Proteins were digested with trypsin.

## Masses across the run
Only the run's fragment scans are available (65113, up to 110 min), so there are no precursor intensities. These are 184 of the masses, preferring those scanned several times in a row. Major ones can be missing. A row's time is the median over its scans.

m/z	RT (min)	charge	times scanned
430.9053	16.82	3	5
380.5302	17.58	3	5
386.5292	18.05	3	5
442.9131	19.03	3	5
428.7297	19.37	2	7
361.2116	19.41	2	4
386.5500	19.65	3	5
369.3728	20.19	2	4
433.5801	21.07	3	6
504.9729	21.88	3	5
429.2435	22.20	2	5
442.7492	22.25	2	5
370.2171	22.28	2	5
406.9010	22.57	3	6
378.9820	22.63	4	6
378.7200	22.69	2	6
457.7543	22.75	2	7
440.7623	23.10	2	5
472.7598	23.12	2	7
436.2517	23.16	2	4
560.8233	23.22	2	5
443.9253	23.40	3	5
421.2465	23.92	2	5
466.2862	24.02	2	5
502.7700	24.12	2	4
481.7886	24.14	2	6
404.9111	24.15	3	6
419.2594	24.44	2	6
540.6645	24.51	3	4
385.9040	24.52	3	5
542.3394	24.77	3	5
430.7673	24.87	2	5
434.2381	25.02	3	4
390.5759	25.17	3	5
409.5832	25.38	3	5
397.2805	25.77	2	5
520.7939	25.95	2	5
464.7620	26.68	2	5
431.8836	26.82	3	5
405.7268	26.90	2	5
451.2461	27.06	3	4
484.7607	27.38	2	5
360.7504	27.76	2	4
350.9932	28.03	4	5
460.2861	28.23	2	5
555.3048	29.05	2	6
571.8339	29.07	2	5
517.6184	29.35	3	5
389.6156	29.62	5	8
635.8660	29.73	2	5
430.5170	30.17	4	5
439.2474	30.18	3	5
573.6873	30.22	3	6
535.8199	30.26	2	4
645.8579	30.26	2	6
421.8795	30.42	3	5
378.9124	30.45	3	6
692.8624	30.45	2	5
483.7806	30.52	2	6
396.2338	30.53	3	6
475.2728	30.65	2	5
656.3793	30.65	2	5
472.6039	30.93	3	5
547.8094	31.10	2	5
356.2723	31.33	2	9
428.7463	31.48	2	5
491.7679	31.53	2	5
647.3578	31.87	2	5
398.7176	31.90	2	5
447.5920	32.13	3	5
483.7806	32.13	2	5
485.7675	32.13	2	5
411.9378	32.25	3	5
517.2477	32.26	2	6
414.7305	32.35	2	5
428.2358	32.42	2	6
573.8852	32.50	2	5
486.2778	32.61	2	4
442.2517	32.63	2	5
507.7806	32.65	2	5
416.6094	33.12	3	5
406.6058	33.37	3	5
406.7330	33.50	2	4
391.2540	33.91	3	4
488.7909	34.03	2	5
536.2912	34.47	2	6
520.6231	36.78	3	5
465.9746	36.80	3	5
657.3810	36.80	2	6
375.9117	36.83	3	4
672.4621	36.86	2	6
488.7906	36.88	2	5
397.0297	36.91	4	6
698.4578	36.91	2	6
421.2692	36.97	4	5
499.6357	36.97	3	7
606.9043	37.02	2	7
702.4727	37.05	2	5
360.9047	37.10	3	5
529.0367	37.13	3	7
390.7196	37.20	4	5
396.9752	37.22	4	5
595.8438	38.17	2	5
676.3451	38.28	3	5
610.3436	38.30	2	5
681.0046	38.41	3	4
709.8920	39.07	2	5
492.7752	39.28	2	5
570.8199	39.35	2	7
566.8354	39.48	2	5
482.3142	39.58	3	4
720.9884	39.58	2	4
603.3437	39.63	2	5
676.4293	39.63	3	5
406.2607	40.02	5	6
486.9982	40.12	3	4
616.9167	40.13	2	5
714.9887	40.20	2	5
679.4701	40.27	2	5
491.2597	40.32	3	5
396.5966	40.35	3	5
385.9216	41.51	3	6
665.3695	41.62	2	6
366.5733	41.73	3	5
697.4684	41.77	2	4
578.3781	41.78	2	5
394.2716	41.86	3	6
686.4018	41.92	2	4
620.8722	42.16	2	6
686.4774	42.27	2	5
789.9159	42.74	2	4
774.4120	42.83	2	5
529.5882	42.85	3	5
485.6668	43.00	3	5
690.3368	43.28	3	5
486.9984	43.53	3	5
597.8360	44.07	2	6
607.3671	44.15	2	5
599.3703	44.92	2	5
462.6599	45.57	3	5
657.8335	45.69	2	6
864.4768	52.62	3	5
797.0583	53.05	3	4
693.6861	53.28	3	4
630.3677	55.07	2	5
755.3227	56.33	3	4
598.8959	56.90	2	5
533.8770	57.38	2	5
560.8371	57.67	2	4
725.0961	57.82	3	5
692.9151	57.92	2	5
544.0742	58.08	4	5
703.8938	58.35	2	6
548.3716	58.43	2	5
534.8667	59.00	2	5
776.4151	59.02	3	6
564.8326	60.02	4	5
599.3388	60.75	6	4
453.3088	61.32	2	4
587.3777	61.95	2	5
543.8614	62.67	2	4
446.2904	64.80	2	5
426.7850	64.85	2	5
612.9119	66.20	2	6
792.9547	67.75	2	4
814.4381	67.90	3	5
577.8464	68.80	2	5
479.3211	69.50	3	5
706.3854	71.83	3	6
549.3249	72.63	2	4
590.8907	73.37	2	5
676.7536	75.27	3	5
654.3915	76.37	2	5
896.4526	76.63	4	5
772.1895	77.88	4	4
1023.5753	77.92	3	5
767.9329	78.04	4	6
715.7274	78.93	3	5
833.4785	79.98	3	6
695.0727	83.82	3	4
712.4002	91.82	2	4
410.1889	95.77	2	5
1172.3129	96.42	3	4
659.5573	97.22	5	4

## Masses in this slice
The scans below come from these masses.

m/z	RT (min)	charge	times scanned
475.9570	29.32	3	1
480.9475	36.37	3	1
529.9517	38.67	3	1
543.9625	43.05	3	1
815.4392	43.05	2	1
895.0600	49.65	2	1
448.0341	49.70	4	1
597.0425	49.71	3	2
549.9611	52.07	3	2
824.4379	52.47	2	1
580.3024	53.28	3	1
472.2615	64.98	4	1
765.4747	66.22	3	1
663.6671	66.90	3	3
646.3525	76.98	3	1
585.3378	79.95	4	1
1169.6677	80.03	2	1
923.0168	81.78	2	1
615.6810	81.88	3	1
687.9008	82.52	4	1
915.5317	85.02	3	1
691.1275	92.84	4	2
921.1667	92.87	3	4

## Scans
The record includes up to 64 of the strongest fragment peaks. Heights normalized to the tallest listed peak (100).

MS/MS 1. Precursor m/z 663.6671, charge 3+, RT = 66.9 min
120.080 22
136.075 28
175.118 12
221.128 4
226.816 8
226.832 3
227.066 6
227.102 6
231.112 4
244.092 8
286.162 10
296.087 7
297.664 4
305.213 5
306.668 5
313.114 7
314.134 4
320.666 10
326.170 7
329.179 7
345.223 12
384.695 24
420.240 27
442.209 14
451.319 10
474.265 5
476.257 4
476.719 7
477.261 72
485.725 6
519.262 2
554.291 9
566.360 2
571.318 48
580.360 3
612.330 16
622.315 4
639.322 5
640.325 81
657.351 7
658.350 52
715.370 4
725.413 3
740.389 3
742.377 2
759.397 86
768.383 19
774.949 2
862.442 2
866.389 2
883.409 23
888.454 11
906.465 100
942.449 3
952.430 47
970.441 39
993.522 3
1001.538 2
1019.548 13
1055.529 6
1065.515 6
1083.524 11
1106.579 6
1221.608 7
Assignments: 175.118 -> y1 +R, 345.223 -> y3 +VA, 474.265 -> y4 +E, 571.318 -> y5 +P, 286.162 -> y5++, 658.350 -> y6 +S, 759.397 -> y7 +T, 906.465 -> y8 +F, 1019.548 -> y9 +L, 1106.579 -> y10 +S, 1221.608 -> y11 +D, 420.240 -> b1 +(tmtpro)-N(deam), 477.261 -> b2 +G, 640.325 -> b3 +Y, 768.383 -> b4 +Q, 883.409 -> b5 +D, 970.441 -> b6 +S, 1083.524 -> b7 +L, 554.291 -> y5-NH3, 742.377 -> y7-NH3, 888.454 -> y8-H2O, 1001.538 -> y9-H2O, 622.315 -> b3-H2O, 866.389 -> b5-NH3, 952.430 -> b6-H2O, 1065.515 -> b7-H2O, 612.330 -> a3, 740.389 -> a4, 942.449 -> a6, 1055.529 -> a7, 227.102 -> int PE, 244.092 -> int QD, 314.134 -> int SPE, 326.170 -> int PEV, 120.080 -> imm F, 136.075 -> imm Y, 305.213 -> whole tag
Top candidate: (tmtpro)-N(deam)GYQDSLFTSPEVAR
Estimated confidence: 99%

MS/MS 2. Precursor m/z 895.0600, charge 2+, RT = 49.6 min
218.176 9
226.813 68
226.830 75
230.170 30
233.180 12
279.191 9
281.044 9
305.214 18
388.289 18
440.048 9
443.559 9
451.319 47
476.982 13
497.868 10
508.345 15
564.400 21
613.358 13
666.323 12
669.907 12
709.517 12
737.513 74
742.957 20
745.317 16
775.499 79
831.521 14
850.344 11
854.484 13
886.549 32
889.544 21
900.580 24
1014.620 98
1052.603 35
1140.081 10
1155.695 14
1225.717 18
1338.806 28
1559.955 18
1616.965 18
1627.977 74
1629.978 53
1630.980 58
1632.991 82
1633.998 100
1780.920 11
Assignments: 451.319 -> y1 +K(tmtpro), 564.400 -> y2 +L, 775.499 -> y4 +PN, 889.544 -> y5 +N, 1052.603 -> y6 +Y, 737.513 -> b1 +(tmtpro)-K(tmtpro), 900.580 -> b2 +Y, 1014.620 -> b3 +N, 1225.717 -> b5 +PN, 613.358 -> b5++, 1338.806 -> b6 +L, 669.907 -> b6++, 709.517 -> a1, 886.549 -> parent-NH3++, 305.214 -> whole tag
Top candidate: (tmtpro)-K(tmtpro)YNPNLK(tmtpro)
Estimated confidence: 95%

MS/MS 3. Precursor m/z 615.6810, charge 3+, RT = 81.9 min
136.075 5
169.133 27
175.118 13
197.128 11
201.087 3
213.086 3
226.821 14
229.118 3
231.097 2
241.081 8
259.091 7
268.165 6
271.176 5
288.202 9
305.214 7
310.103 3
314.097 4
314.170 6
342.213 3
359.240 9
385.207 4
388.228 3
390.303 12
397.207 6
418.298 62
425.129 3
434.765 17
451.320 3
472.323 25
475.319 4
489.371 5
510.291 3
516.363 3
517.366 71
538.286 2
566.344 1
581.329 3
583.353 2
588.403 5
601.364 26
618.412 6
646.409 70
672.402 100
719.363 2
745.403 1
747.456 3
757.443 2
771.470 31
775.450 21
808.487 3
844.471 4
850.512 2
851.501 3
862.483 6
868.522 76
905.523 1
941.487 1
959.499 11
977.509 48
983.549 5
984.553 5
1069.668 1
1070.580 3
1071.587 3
Assignments: 175.118 -> y1 +R, 288.202 -> y2 +L, 359.240 -> y3 +A, 472.323 -> y4 +L, 601.364 -> y5 +E, 672.402 -> y6 +A, 771.470 -> y7 +V, 868.522 -> y8 +P, 434.765 -> y8++, 983.549 -> y9 +D, 1070.580 -> y10 +S, 418.298 -> b1 +(tmtpro)-L, 517.366 -> b2 +V, 646.409 -> b3 +E, 775.450 -> b4 +E, 862.483 -> b5 +S, 977.509 -> b6 +D, 271.176 -> y2-NH3, 342.213 -> y3-NH3, 583.353 -> y5-H2O, 850.512 -> y8-H2O, 851.501 -> y8-NH3, 757.443 -> b4-H2O, 844.471 -> b5-H2O, 959.499 -> b6-H2O, 390.303 -> a1, 489.371 -> a2, 618.412 -> a3, 747.456 -> a4, 169.133 -> int PV-CO, 197.128 -> int PV, 201.087 -> int AE, 213.086 -> int DP, 229.118 -> int VE, 231.097 -> int EE-CO, 241.081 -> int EE-H2O, 259.091 -> int EE, 268.165 -> int PVA, 314.170 -> int AEL, 385.207 -> int AELA, 397.207 -> int PVAE, 510.291 -> int PVAEL, 581.329 -> int PVAELA, 305.214 -> whole tag, 984.553 -> y9 isotope, 1071.587 -> y10 isotope
Top candidate: (tmtpro)-LVEESDPVAELALR
Estimated confidence: 99%

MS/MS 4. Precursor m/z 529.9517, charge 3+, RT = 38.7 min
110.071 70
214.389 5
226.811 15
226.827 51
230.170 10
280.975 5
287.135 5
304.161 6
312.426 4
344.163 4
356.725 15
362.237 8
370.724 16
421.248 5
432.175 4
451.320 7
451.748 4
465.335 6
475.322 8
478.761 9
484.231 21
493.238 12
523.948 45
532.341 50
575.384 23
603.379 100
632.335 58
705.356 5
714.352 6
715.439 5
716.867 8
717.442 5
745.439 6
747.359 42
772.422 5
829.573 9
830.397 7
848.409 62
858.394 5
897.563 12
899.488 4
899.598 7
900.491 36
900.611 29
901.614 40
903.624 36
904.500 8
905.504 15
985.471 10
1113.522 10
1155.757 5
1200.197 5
Assignments: 304.161 -> y2 +ER, 632.335 -> y6, 747.359 -> y7 +D, 848.409 -> y8 +T, 985.471 -> y9 +H, 493.238 -> y9++, 1113.522 -> y11 +GA, 362.237 -> b1 +(tmtpro)-G, 475.322 -> b2 +L, 532.341 -> b3 +G, 603.379 -> b4 +A, 370.724 -> b5++ +H, 421.248 -> b6++ +T, 478.761 -> b7++ +D, 287.135 -> y2-NH3, 830.397 -> y8-H2O, 484.231 -> y9-H2O++, 575.384 -> a4, 523.948 -> parent-H2O+++, 110.071 -> imm H
Top candidate: (tmtpro)-GLGAHTDSGALER
Estimated confidence: 99%

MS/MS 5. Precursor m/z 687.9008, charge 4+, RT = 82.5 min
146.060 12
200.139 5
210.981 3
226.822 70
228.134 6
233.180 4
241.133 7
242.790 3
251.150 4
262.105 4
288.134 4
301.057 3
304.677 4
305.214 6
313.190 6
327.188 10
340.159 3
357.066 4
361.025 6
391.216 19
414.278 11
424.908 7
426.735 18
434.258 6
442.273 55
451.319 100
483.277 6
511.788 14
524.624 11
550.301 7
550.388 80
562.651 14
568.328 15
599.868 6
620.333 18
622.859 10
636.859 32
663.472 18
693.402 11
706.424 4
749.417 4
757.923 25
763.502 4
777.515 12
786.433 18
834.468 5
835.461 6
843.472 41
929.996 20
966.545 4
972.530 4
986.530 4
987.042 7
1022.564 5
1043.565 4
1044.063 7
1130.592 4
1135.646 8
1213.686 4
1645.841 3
Assignments: 451.319 -> y1 +K(tmtpro), 550.388 -> y2 +V, 663.472 -> y3 +L, 777.515 -> y4 +N, 442.273 -> b1 +(tmtpro)-H, 327.188 -> b3++ +PN, 391.216 -> b4++ +Q, 426.735 -> b5++ +A, 483.277 -> b6++ +L, 1022.564 -> b7 +G, 511.788 -> b7++, 1135.646 -> b8 +L, 568.328 -> b8++, 636.859 -> b9++ +H, 424.908 -> b9+++, 693.402 -> b10++ +L, 757.923 -> b11++ +E, 786.433 -> b12++ +G, 524.624 -> b12+++, 929.996 -> b14++ +PW(kyn), 620.333 -> b14+++, 986.530 -> b15++ +L, 1043.565 -> b16++ +N, 414.278 -> a1, 200.139 -> int LN-CO, 228.134 -> int LN, 251.150 -> int LH, 288.134 -> int PW(kyn), 340.159 -> int PNQ, 305.214 -> whole tag, 1044.063 -> b16++ isotope
Top candidate: (tmtpro)-HPNQALGLHLEGPW(kyn)LNLVK(tmtpro)
Estimated confidence: 90%

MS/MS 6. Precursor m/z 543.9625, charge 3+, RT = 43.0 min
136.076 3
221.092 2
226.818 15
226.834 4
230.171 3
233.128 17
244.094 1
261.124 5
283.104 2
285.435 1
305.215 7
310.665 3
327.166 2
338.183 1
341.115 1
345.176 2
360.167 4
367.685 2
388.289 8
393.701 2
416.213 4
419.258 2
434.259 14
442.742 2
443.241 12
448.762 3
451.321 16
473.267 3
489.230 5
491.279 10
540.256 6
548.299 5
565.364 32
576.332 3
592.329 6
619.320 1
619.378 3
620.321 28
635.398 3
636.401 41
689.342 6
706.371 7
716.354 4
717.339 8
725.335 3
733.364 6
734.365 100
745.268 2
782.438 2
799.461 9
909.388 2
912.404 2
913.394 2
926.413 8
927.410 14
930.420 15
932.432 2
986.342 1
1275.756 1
Assignments: 451.321 -> y1 +K(tmtpro), 565.364 -> y2 +N, 636.401 -> y3 +A, 799.461 -> y4 +Y, 448.762 -> y5++ +P, 434.259 -> b1 +(tmtpro)-E, 491.279 -> b2 +G, 620.321 -> b3 +E, 734.365 -> b4 +N, 619.378 -> y3-NH3, 782.438 -> y4-NH3, 473.267 -> b2-H2O, 716.354 -> b4-H2O, 717.339 -> b4-NH3, 592.329 -> a3, 706.371 -> a4, 233.128 -> int PY-CO, 244.094 -> int EN, 261.124 -> int PY, 136.076 -> imm Y, 305.215 -> whole tag
Top candidate: (tmtpro)-EGENPYANK(tmtpro)
Estimated confidence: 99%

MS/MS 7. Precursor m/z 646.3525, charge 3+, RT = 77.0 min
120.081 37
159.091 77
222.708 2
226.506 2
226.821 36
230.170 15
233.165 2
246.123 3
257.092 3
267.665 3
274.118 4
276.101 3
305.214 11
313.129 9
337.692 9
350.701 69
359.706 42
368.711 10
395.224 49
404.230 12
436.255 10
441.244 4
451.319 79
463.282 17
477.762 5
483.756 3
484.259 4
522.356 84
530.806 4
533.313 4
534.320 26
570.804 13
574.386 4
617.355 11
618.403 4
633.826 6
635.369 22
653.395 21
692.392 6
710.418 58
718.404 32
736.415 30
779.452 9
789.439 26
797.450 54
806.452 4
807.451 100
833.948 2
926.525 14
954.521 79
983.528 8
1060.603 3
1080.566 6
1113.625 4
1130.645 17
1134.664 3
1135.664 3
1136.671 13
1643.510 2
Assignments: 451.319 -> y1 +K(tmtpro), 522.356 -> y2 +A, 653.395 -> y3 +M, 710.418 -> y4 +G, 797.450 -> y5 +S, 983.528 -> y6 +W, 463.282 -> b2 +(tmtpro)-SA, 534.320 -> b3 +A, 635.369 -> b4 +T, 736.415 -> b5 +T, 807.451 -> b6 +A, 954.521 -> b7 +F, 483.756 -> y6-NH3++, 617.355 -> b4-H2O, 718.404 -> b5-H2O, 789.439 -> b6-H2O, 779.452 -> a6, 926.525 -> a7, 246.123 -> int WS-CO, 274.118 -> int WS, 276.101 -> int SGM, 120.081 -> imm F, 159.091 -> imm W, 305.214 -> whole tag, 484.259 -> y6-NH3++ isotope
Top candidate: (tmtpro)-SAATTAFWSGMAK(tmtpro)
Estimated confidence: 99%

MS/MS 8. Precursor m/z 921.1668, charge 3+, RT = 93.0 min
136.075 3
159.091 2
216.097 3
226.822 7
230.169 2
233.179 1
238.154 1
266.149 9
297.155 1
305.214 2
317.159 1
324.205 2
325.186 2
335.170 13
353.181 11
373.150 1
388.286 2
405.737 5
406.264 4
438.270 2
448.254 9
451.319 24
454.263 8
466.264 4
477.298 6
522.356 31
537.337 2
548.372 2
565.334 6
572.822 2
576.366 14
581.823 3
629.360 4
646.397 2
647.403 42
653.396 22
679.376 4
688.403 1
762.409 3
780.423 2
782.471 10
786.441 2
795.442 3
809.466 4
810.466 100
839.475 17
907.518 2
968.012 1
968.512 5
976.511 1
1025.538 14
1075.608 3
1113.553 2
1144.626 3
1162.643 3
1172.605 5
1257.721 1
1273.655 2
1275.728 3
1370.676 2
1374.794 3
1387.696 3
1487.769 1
Assignments: 451.319 -> y1 +K(tmtpro), 522.356 -> y2 +A, 653.396 -> y3 +M, 839.475 -> y4 +W, 968.512 -> y5 +E, 1025.538 -> y6 +G, 1172.605 -> y7 +F, 1273.655 -> y8 +T, 1387.696 -> y9 +N, 976.511 -> y15++, 406.264 -> b1 +(tmtpro)-T, 477.298 -> b2 +A, 576.366 -> b3 +V, 647.403 -> b4 +A, 810.466 -> b5 +Y, 907.518 -> b6 +P, 1075.608 -> b8 +PA, 1162.643 -> b9 +S, 1275.728 -> b10 +L, 1374.794 -> b11 +V, 1370.676 -> y9-NH3, 1144.626 -> b9-H2O, 1257.721 -> b10-H2O, 548.372 -> a3, 782.471 -> a5, 216.097 -> int NT, 266.149 -> int PPA, 353.181 -> int PPAS, 373.150 -> int GEW, 466.264 -> int PPASL, 565.334 -> int PPASLV, 136.075 -> imm Y, 159.091 -> imm W, 305.214 -> whole tag
Top candidate: (tmtpro)-TAVAYPPASLVNTFGEWMAK(tmtpro)
Estimated confidence: 99%

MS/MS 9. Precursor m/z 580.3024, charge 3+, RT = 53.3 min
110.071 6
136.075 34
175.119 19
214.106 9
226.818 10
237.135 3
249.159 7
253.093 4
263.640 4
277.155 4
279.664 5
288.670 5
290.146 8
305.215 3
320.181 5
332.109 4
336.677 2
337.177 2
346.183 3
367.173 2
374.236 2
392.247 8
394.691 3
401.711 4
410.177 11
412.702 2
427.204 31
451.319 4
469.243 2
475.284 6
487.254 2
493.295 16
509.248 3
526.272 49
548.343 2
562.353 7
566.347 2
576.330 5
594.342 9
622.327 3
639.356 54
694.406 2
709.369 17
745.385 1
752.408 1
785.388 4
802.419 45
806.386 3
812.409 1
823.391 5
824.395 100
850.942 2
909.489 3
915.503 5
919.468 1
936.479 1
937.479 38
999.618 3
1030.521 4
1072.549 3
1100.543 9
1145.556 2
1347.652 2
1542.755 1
Assignments: 175.119 -> y1 +R, 290.146 -> y2 +D, 427.204 -> y3 +H, 214.106 -> y3++, 526.272 -> y4 +V, 263.640 -> y4++, 639.356 -> y5 +L, 320.181 -> y5++, 802.419 -> y6 +Y, 401.711 -> y6++, 915.503 -> y7 +L, 1030.521 -> y8 +D, 1145.556 -> y9 +D, 1347.652 -> y11 +TT, 392.247 -> b1 +(tmtpro)-S, 493.295 -> b2 +T, 594.342 -> b3 +T, 709.369 -> b4 +D, 824.395 -> b5 +D, 937.479 -> b6 +L, 1100.543 -> b7 +Y, 410.177 -> y3-NH3, 509.248 -> y4-NH3, 622.327 -> y5-NH3, 785.388 -> y6-NH3, 475.284 -> b2-H2O, 576.330 -> b3-H2O, 806.386 -> b5-H2O, 919.468 -> b6-H2O, 566.347 -> a3, 909.489 -> a6, 1072.549 -> a7, 237.135 -> int VH, 249.159 -> int LY-CO, 253.093 -> int HD, 277.155 -> int LY, 332.109 -> int TDD, 110.071 -> imm H, 136.075 -> imm Y, 305.215 -> whole tag
Top candidate: (tmtpro)-STTDDLYLVHDR
Estimated confidence: 99%

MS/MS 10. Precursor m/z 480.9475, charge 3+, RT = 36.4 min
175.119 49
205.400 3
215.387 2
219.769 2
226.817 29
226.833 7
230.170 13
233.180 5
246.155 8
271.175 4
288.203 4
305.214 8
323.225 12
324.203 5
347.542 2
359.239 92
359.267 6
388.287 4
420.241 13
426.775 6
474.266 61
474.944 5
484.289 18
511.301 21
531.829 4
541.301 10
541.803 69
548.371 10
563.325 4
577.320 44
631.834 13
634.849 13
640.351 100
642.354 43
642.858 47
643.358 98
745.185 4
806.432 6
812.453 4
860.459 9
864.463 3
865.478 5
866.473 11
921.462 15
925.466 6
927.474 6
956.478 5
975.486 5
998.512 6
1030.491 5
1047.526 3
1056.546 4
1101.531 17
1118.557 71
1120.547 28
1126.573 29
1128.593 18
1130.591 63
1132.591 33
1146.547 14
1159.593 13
Assignments: 175.119 -> y1 +R, 288.203 -> y2 +I, 359.239 -> y3 +A, 474.266 -> y4 +D, 511.301 -> y6++ +K(tmtpro)D, 420.241 -> b1 +(tmtpro)-D, 426.775 -> b2++ +K(tmtpro), 484.289 -> b3++ +D, 541.803 -> b4++ +D, 577.320 -> b5++ +A, 271.175 -> y2-NH3, 474.944 -> parent-H2O+++, 305.214 -> whole tag
Top candidate: (tmtpro)-DK(tmtpro)DDAIR
Estimated confidence: 99%

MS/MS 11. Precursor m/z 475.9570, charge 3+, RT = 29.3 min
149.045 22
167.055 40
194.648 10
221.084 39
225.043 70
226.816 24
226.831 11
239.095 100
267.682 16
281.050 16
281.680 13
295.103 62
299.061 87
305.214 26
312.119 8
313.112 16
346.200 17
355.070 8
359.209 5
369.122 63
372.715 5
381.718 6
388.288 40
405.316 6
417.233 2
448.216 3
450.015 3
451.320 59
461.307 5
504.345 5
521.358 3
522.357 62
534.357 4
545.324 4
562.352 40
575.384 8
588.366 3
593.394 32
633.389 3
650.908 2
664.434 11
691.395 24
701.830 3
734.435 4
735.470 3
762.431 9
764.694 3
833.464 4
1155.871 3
Assignments: 451.320 -> y1 +K(tmtpro), 522.357 -> y2 +A, 593.394 -> y3 +A, 664.434 -> y4 +A, 735.470 -> y5 +A, 562.352 -> b2 +K(tmtpro)E, 281.680 -> b2++, 691.395 -> b3 +E, 346.200 -> b3++, 762.431 -> b4 +A, 381.718 -> b4++, 833.464 -> b5 +A, 417.233 -> b5++, 504.345 -> y2-H2O, 575.384 -> y3-H2O, 545.324 -> b2-NH3, 372.715 -> b4-H2O++, 405.316 -> a1, 534.357 -> a2, 734.435 -> a4, 305.214 -> whole tag
Top candidate: K(tmtpro)EEAAAAK(tmtpro)
Estimated confidence: 85%
Next best: (tmtpro)-KEEAAAAK(tmtpro) - 5%

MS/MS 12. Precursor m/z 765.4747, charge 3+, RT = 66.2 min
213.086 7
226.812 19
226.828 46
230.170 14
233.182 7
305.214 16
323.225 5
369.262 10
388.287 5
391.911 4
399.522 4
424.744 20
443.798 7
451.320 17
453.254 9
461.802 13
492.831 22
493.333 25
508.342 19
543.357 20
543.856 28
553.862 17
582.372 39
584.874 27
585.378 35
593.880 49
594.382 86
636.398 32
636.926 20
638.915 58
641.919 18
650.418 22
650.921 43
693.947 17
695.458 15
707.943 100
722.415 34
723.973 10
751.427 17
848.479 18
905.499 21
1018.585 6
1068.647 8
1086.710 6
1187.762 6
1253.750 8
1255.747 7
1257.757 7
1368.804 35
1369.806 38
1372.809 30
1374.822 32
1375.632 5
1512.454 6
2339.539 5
Assignments: 451.320 -> y1 +K(tmtpro), 508.342 -> y2 +G, 636.398 -> y4 +GA, 751.427 -> y5 +N(deam), 848.479 -> y6 +P, 424.744 -> y6++, 905.499 -> y7 +G, 453.254 -> y7++, 1018.585 -> y8 +I, 1372.809 -> y12, 369.262 -> b1++ +(tmtpro)-K(tmtpro), 461.802 -> b3++ +GQ, 553.862 -> b5++ +LA, 582.372 -> b6++ +G, 638.915 -> b7++ +L, 695.458 -> b8++ +I, 723.973 -> b9++ +G, 305.214 -> whole tag
Top candidate: (tmtpro)-K(tmtpro)GQLAGLIGPN(deam)GAGK(tmtpro)
Estimated confidence: 99%

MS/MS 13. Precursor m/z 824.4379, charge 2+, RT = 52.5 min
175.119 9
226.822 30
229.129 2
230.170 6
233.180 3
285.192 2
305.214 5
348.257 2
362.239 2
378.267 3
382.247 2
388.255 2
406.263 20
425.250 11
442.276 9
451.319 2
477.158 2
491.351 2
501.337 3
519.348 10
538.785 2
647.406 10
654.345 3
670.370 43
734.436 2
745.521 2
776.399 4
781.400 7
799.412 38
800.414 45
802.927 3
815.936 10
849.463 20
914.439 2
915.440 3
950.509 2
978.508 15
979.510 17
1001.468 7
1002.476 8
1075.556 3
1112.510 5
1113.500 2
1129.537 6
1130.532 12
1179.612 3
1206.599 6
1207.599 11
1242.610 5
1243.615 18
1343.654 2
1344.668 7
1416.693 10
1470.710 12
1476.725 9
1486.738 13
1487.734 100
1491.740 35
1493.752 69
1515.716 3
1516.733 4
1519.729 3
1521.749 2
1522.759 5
Assignments: 175.119 -> y1 +R, 442.276 -> y4 +PVA, 670.370 -> y6 +PM, 799.412 -> y7 +E, 914.439 -> y8 +D, 1001.468 -> y9 +S, 1129.537 -> y10 +Q, 1242.610 -> y11 +L, 406.263 -> b1 +(tmtpro)-T, 519.348 -> b2 +L, 647.406 -> b3 +Q, 734.436 -> b4 +S, 849.463 -> b5 +D, 978.508 -> b6 +E, 1075.556 -> b7 +P, 1206.599 -> b8 +M, 229.129 -> y2-NH3, 425.250 -> y4-NH3, 781.400 -> y7-H2O, 1112.510 -> y10-NH3, 501.337 -> b2-H2O, 378.267 -> a1, 491.351 -> a2, 950.509 -> a6, 305.214 -> whole tag, 979.510 -> b6 isotope, 1002.476 -> y9 isotope
Top candidate: (tmtpro)-TLQSDEPMPVAR
Estimated confidence: 99%

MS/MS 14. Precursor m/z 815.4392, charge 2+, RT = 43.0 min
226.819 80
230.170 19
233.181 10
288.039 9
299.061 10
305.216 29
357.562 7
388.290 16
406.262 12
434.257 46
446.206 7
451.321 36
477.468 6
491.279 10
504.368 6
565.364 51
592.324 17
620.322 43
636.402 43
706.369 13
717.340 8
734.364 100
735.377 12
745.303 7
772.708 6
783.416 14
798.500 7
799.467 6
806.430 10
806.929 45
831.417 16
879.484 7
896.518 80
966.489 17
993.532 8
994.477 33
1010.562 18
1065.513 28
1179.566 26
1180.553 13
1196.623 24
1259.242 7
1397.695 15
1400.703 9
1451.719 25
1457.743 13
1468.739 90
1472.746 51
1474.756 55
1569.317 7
The same neutral mass as scan 6, at another charge and at about the same time. Shared peaks include scan 6's b1, b2, b3, b4, y1, y2, y3 and y4.
Assignments: 451.321 -> y1 +K(tmtpro), 565.364 -> y2 +N, 636.402 -> y3 +A, 799.467 -> y4 +Y, 896.518 -> y5 +P, 1010.562 -> y6 +N, 1196.623 -> y8 +GE, 434.257 -> b1 +(tmtpro)-E, 491.279 -> b2 +G, 620.322 -> b3 +E, 734.364 -> b4 +N, 831.417 -> b5 +P, 994.477 -> b6 +Y, 1065.513 -> b7 +A, 1179.566 -> b8 +N, 879.484 -> y5-NH3, 993.532 -> y6-NH3, 717.340 -> b4-NH3, 406.262 -> a1, 592.324 -> a3, 706.369 -> a4, 966.489 -> a6, 806.430 -> parent-H2O++, 806.929 -> parent-NH3++, 446.206 -> int NPYA, 305.216 -> whole tag
Top candidate: (tmtpro)-EGENPYANK(tmtpro)
Estimated confidence: 99%

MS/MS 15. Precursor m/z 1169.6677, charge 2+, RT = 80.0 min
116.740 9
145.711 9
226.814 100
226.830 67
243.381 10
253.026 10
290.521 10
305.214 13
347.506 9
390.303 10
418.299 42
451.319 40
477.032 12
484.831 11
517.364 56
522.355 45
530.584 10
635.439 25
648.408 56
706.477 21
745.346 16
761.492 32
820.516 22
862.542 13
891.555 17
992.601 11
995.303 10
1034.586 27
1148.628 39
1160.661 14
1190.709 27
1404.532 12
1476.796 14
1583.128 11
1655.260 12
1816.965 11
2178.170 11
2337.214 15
Assignments: 451.319 -> y1 +K(tmtpro), 522.355 -> y2 +A, 635.439 -> y3 +I, 706.477 -> y4 +A, 820.516 -> y5 +N, 891.555 -> y6 +A, 992.601 -> y7 +T, 1190.709 -> y9 +PT, 1476.796 -> y12 +GDN, 418.299 -> b1 +(tmtpro)-L, 517.364 -> b2 +V, 648.408 -> b3 +M, 761.492 -> b4 +L, 862.542 -> b5 +T, 1034.586 -> b7 +GD, 1148.628 -> b8 +N, 1816.965 -> b15, 390.303 -> a1, 1160.661 -> parent-H2O++, 305.214 -> whole tag
Top candidate: (tmtpro)-LVMLTGDNPTTANAIAK(tmtpro)
Estimated confidence: 99%

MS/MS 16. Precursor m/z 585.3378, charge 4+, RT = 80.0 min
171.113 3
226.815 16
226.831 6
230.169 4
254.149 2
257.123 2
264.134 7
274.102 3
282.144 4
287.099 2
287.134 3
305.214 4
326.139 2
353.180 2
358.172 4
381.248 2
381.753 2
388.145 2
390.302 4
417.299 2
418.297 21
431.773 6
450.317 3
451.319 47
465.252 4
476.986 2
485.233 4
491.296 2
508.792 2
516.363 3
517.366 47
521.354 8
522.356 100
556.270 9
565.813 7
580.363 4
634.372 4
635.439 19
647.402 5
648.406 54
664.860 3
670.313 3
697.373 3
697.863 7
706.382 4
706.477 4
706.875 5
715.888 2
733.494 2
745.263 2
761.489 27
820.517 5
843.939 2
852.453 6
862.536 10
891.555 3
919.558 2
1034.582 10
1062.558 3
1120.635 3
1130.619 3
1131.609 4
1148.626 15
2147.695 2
The same neutral mass as scan 15, in a different charge state and at about the same time. Recurring here: that scan's b7, b8, y1, y2, y3, y4, y5 and y6.
Assignments: 451.319 -> y1 +K(tmtpro), 522.356 -> y2 +A, 635.439 -> y3 +I, 706.477 -> y4 +A, 820.517 -> y5 +N, 891.555 -> y6 +A, 418.297 -> b1 +(tmtpro)-L, 517.366 -> b2 +V, 648.406 -> b3 +M, 761.489 -> b4 +L, 862.536 -> b5 +T, 919.558 -> b6 +G, 1034.582 -> b7 +D, 1148.626 -> b8 +N, 1130.619 -> b8-H2O, 1131.609 -> b8-NH3, 390.302 -> a1, 733.494 -> a4, 1120.635 -> a8, 257.123 -> int ANA, 274.102 -> int TGD, 287.099 -> int GDN, 287.134 -> int TAN, 358.172 -> int TANA, 388.145 -> int TGDN, 485.233 -> int PTTAN, 556.270 -> int PTTANA, 305.214 -> whole tag
Top candidate: (tmtpro)-LVMLTGDNPTTANAIAK(tmtpro)
Estimated confidence: 99%

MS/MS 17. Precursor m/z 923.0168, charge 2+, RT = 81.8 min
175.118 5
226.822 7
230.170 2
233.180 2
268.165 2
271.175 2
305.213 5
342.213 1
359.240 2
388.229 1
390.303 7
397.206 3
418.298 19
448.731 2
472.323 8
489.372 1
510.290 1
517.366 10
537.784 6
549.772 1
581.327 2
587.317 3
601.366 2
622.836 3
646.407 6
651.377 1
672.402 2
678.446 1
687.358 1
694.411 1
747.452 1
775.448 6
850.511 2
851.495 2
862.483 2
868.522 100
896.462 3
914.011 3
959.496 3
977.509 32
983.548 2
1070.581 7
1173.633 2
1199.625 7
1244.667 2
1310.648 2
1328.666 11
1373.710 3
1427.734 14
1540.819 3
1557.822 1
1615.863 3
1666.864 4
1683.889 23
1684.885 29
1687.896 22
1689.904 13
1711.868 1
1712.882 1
The same neutral mass as scan 3, at another charge and at about the same time. Recurring here: scan 3's y1, y3, y4, y5, y6, y8, y9 and y10.
Assignments: 175.118 -> y1 +R, 359.240 -> y3 +AL, 472.323 -> y4 +L, 601.366 -> y5 +E, 672.402 -> y6 +A, 868.522 -> y8 +PV, 983.548 -> y9 +D, 1070.581 -> y10 +S, 1199.625 -> y11 +E, 1328.666 -> y12 +E, 1427.734 -> y13 +V, 418.298 -> b1 +(tmtpro)-L, 517.366 -> b2 +V, 646.407 -> b3 +E, 775.448 -> b4 +E, 862.483 -> b5 +S, 977.509 -> b6 +D, 1173.633 -> b8 +PV, 1244.667 -> b9 +A, 1373.710 -> b10 +E, 1557.822 -> b12 +LA, 271.175 -> y2-NH3, 342.213 -> y3-NH3, 850.511 -> y8-H2O, 851.495 -> y8-NH3, 1310.648 -> y12-H2O, 959.496 -> b6-H2O, 390.303 -> a1, 489.372 -> a2, 747.452 -> a4, 914.011 -> parent-H2O++, 268.165 -> int PVA, 397.206 -> int PVAE, 510.290 -> int PVAEL, 581.327 -> int PVAELA, 305.213 -> whole tag
Top candidate: (tmtpro)-LVEESDPVAELALR
Estimated confidence: 99%

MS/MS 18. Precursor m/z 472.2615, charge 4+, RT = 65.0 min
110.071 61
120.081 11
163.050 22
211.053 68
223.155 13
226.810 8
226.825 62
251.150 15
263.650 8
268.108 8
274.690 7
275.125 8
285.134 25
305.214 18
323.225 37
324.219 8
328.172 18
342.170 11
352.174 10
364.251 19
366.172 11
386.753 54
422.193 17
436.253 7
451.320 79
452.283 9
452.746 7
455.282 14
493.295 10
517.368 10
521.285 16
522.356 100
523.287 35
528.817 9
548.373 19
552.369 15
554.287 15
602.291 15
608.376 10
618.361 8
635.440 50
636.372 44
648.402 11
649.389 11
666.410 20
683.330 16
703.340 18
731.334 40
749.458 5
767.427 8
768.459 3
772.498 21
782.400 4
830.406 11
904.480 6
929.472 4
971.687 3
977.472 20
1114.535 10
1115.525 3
Assignments: 451.320 -> y1 +K(tmtpro), 522.356 -> y2 +A, 635.440 -> y3 +L, 772.498 -> y4 +H, 386.753 -> y4++, 455.282 -> y5++ +H, 528.817 -> y6++ +F, 436.253 -> b1 +(tmtpro)-M, 731.334 -> b4 +GSE(na), 830.406 -> b5 +V, 977.472 -> b6 +F, 1114.535 -> b7 +H, 703.340 -> a4, 223.155 -> int HL-CO, 251.150 -> int HL, 275.125 -> int HH, 285.134 -> int FH, 422.193 -> int FHH, 110.071 -> imm H, 120.081 -> imm F, 305.214 -> whole tag
Top candidate: (tmtpro)-MGSEVFHHLAK(tmtpro) plus a sodium ion in place of a proton (+21.982 Da), site not determined
Estimated confidence: 90%

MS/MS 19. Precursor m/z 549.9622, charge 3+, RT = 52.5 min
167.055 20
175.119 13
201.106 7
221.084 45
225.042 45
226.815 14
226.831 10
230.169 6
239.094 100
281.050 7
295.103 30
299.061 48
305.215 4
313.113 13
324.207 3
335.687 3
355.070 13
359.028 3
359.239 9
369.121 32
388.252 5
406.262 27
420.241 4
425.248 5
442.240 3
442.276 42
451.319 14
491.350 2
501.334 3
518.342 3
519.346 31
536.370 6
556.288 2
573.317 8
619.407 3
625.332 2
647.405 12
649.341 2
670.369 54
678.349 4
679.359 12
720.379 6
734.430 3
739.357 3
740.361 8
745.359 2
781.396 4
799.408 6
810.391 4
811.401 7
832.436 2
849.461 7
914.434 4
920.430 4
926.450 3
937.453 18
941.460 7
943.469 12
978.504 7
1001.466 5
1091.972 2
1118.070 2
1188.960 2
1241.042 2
Same neutral mass as scan 13, in a different charge state and at about the same time. Recurring here: that scan's b5, b6, y1, y4, y6, y7, y8 and y9.
Assignments: 175.119 -> y1 +R, 442.276 -> y4 +PVA, 573.317 -> y5 +M, 670.369 -> y6 +P, 335.687 -> y6++, 799.408 -> y7 +E, 914.434 -> y8 +D, 1001.466 -> y9 +S, 406.262 -> b1 +(tmtpro)-T, 519.346 -> b2 +L, 647.405 -> b3 +Q, 734.430 -> b4 +S, 849.461 -> b5 +D, 978.504 -> b6 +E, 425.248 -> y4-NH3, 556.288 -> y5-NH3, 781.396 -> y7-H2O, 501.334 -> b2-H2O, 832.436 -> b5-NH3, 491.350 -> a2, 619.407 -> a3, 305.215 -> whole tag
Top candidate: (tmtpro)-TLQSDEPMPVAR
Estimated confidence: 99%

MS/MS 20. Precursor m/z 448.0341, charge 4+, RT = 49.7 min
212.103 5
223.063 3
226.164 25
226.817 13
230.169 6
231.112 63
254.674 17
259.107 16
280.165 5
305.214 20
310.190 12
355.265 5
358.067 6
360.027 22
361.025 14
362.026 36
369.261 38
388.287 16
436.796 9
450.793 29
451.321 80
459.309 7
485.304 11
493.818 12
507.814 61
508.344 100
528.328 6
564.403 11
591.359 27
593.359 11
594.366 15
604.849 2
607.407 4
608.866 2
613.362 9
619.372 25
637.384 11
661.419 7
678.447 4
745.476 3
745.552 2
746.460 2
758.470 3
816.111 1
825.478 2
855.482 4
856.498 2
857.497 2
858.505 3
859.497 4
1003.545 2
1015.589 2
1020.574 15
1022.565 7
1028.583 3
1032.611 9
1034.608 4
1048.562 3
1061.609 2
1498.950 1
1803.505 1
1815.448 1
Same neutral mass as scan 2, at another charge and at about the same time. The peaks in common include that scan's b5++, y1 and y2.
Assignments: 451.321 -> y1 +K(tmtpro), 226.164 -> y1++, 564.403 -> y2 +L, 678.447 -> y3 +N, 369.261 -> b1++ +(tmtpro)-K(tmtpro), 450.793 -> b2++ +Y, 507.814 -> b3++ +N, 613.362 -> b5++ +PN, 661.419 -> y3-NH3, 758.470 -> y4-NH3, 604.849 -> b5-NH3++, 305.214 -> whole tag
Top candidate: (tmtpro)-K(tmtpro)YNPNLK(tmtpro)
Estimated confidence: 99%

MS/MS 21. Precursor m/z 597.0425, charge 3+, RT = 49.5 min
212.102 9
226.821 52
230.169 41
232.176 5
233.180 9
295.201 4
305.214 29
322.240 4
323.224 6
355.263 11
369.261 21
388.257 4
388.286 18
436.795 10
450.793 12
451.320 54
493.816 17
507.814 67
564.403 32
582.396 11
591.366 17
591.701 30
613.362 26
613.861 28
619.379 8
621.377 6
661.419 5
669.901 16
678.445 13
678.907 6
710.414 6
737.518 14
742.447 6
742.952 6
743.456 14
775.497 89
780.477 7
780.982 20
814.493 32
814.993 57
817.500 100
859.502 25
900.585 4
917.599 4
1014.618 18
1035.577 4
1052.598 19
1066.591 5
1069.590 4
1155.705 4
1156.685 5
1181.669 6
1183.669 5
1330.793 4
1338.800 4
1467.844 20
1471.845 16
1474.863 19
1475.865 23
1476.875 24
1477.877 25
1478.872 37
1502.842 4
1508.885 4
The same neutral mass as scan 2, in a different charge state and at about the same time. Shared peaks include that scan's b3, b5++, b6, b6++, y1, y2, y4 and y6.
Assignments: 451.320 -> y1 +K(tmtpro), 564.403 -> y2 +L, 678.445 -> y3 +N, 775.497 -> y4 +P, 388.257 -> y4++, 1052.598 -> y6 +YN, 737.518 -> b1 +(tmtpro)-K(tmtpro), 369.261 -> b1++, 900.585 -> b2 +Y, 450.793 -> b2++, 1014.618 -> b3 +N, 507.814 -> b3++, 613.362 -> b5++ +PN, 1338.800 -> b6 +L, 669.901 -> b6++, 661.419 -> y3-NH3, 1035.577 -> y6-NH3, 591.366 -> parent-NH3+++, 305.214 -> whole tag, 591.701 -> parent-NH3+++ isotope, 613.861 -> b5++ isotope
Top candidate: (tmtpro)-K(tmtpro)YNPNLK(tmtpro)
Estimated confidence: 99%

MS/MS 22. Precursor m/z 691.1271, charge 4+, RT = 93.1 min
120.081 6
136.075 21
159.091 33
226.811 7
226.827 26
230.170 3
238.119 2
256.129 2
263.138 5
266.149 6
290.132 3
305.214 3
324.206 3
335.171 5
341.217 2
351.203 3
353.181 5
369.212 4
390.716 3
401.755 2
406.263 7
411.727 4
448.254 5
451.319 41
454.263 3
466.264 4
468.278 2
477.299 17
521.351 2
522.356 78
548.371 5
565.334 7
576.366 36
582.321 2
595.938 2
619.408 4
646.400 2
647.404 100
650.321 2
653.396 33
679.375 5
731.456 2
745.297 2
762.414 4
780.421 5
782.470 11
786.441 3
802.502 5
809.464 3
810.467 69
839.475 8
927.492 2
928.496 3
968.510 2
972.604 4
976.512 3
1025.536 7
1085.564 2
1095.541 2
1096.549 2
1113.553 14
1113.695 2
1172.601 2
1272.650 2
Same neutral mass as scan 8, at another charge and at about the same time. Shared peaks include scan 8's y1, y2, y3, y4, y5, y6, y7 and y15++.
Assignments: 451.319 -> y1 +K(tmtpro), 522.356 -> y2 +A, 653.396 -> y3 +M, 839.475 -> y4 +W, 968.510 -> y5 +E, 1025.536 -> y6 +G, 1172.601 -> y7 +F, 976.512 -> y15++, 406.263 -> b1 +(tmtpro)-T, 477.299 -> b2 +A, 576.366 -> b3 +V, 647.404 -> b4 +A, 810.467 -> b5 +Y, 411.727 -> y4-NH3++, 548.371 -> a3, 619.408 -> a4, 782.470 -> a5, 238.119 -> int PAS-H2O, 256.129 -> int PAS, 266.149 -> int PPA, 353.181 -> int PPAS, 369.212 -> int PASL, 466.264 -> int PPASL, 468.278 -> int PASLV, 565.334 -> int PPASLV, 582.321 -> int PASLVN, 120.081 -> imm F, 136.075 -> imm Y, 159.091 -> imm W, 305.214 -> whole tag
Top candidate: (tmtpro)-TAVAYPPASLVNTFGEWMAK(tmtpro)
Estimated confidence: 99%

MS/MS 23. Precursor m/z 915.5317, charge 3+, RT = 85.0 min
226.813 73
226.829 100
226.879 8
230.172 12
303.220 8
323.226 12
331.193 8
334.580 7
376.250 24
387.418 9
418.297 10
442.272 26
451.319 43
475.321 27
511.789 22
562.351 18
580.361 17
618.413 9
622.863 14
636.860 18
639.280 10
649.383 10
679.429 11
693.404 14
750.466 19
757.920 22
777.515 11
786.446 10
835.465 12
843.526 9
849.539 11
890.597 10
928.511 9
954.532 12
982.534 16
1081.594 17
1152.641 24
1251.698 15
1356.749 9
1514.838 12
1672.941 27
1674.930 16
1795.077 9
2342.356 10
Relative to scan 5, this peptide measures about 4.00 Da lighter. Shared peaks include that scan's b1, b7++, b9++, b10++, b11++, y1 and y4.
Assignments: 451.319 -> y1 +K(tmtpro), 777.515 -> y4 +NLV, 890.597 -> y5 +L, 442.272 -> b1 +(tmtpro)-H, 511.789 -> b7++, 636.860 -> b9++ +LH, 693.404 -> b10++ +L, 1514.838 -> b11 +E, 757.920 -> b11++
Top candidate: (tmtpro)-HPNQALGLHLEGPWLNLVK(tmtpro)
Estimated confidence: 99%

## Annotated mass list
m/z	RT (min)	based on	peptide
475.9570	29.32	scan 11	K(tmtpro)EEAAAAK(tmtpro) (site uncertain)
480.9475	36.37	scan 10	(tmtpro)-DK(tmtpro)DDAIR
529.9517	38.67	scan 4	(tmtpro)-GLGAHTDSGALER
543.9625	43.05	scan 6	(tmtpro)-EGENPYANK(tmtpro)
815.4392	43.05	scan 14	(tmtpro)-EGENPYANK(tmtpro)
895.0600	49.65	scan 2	(tmtpro)-K(tmtpro)YNPNLK(tmtpro)
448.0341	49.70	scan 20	(tmtpro)-K(tmtpro)YNPNLK(tmtpro)
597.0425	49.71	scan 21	(tmtpro)-K(tmtpro)YNPNLK(tmtpro)
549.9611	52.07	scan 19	(tmtpro)-TLQSDEPMPVAR
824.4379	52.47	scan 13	(tmtpro)-TLQSDEPMPVAR
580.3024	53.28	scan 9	(tmtpro)-STTDDLYLVHDR
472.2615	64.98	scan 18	(tmtpro)-MGSEVFHHLAK(tmtpro) and a sodium ion in place of a proton (+21.982 Da), position not fixed by the fragments
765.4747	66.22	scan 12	(tmtpro)-K(tmtpro)GQLAGLIGPN(deam)GAGK(tmtpro)
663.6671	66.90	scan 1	(tmtpro)-N(deam)GYQDSLFTSPEVAR
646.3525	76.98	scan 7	(tmtpro)-SAATTAFWSGMAK(tmtpro)
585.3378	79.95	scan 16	(tmtpro)-LVMLTGDNPTTANAIAK(tmtpro)
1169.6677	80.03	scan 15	(tmtpro)-LVMLTGDNPTTANAIAK(tmtpro)
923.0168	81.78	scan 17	(tmtpro)-LVEESDPVAELALR
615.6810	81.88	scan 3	(tmtpro)-LVEESDPVAELALR
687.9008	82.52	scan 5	(tmtpro)-HPNQALGLHLEGPW(kyn)LNLVK(tmtpro)
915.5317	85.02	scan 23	(tmtpro)-HPNQALGLHLEGPWLNLVK(tmtpro)
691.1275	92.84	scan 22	(tmtpro)-TAVAYPPASLVNTFGEWMAK(tmtpro)
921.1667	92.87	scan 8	(tmtpro)-TAVAYPPASLVNTFGEWMAK(tmtpro)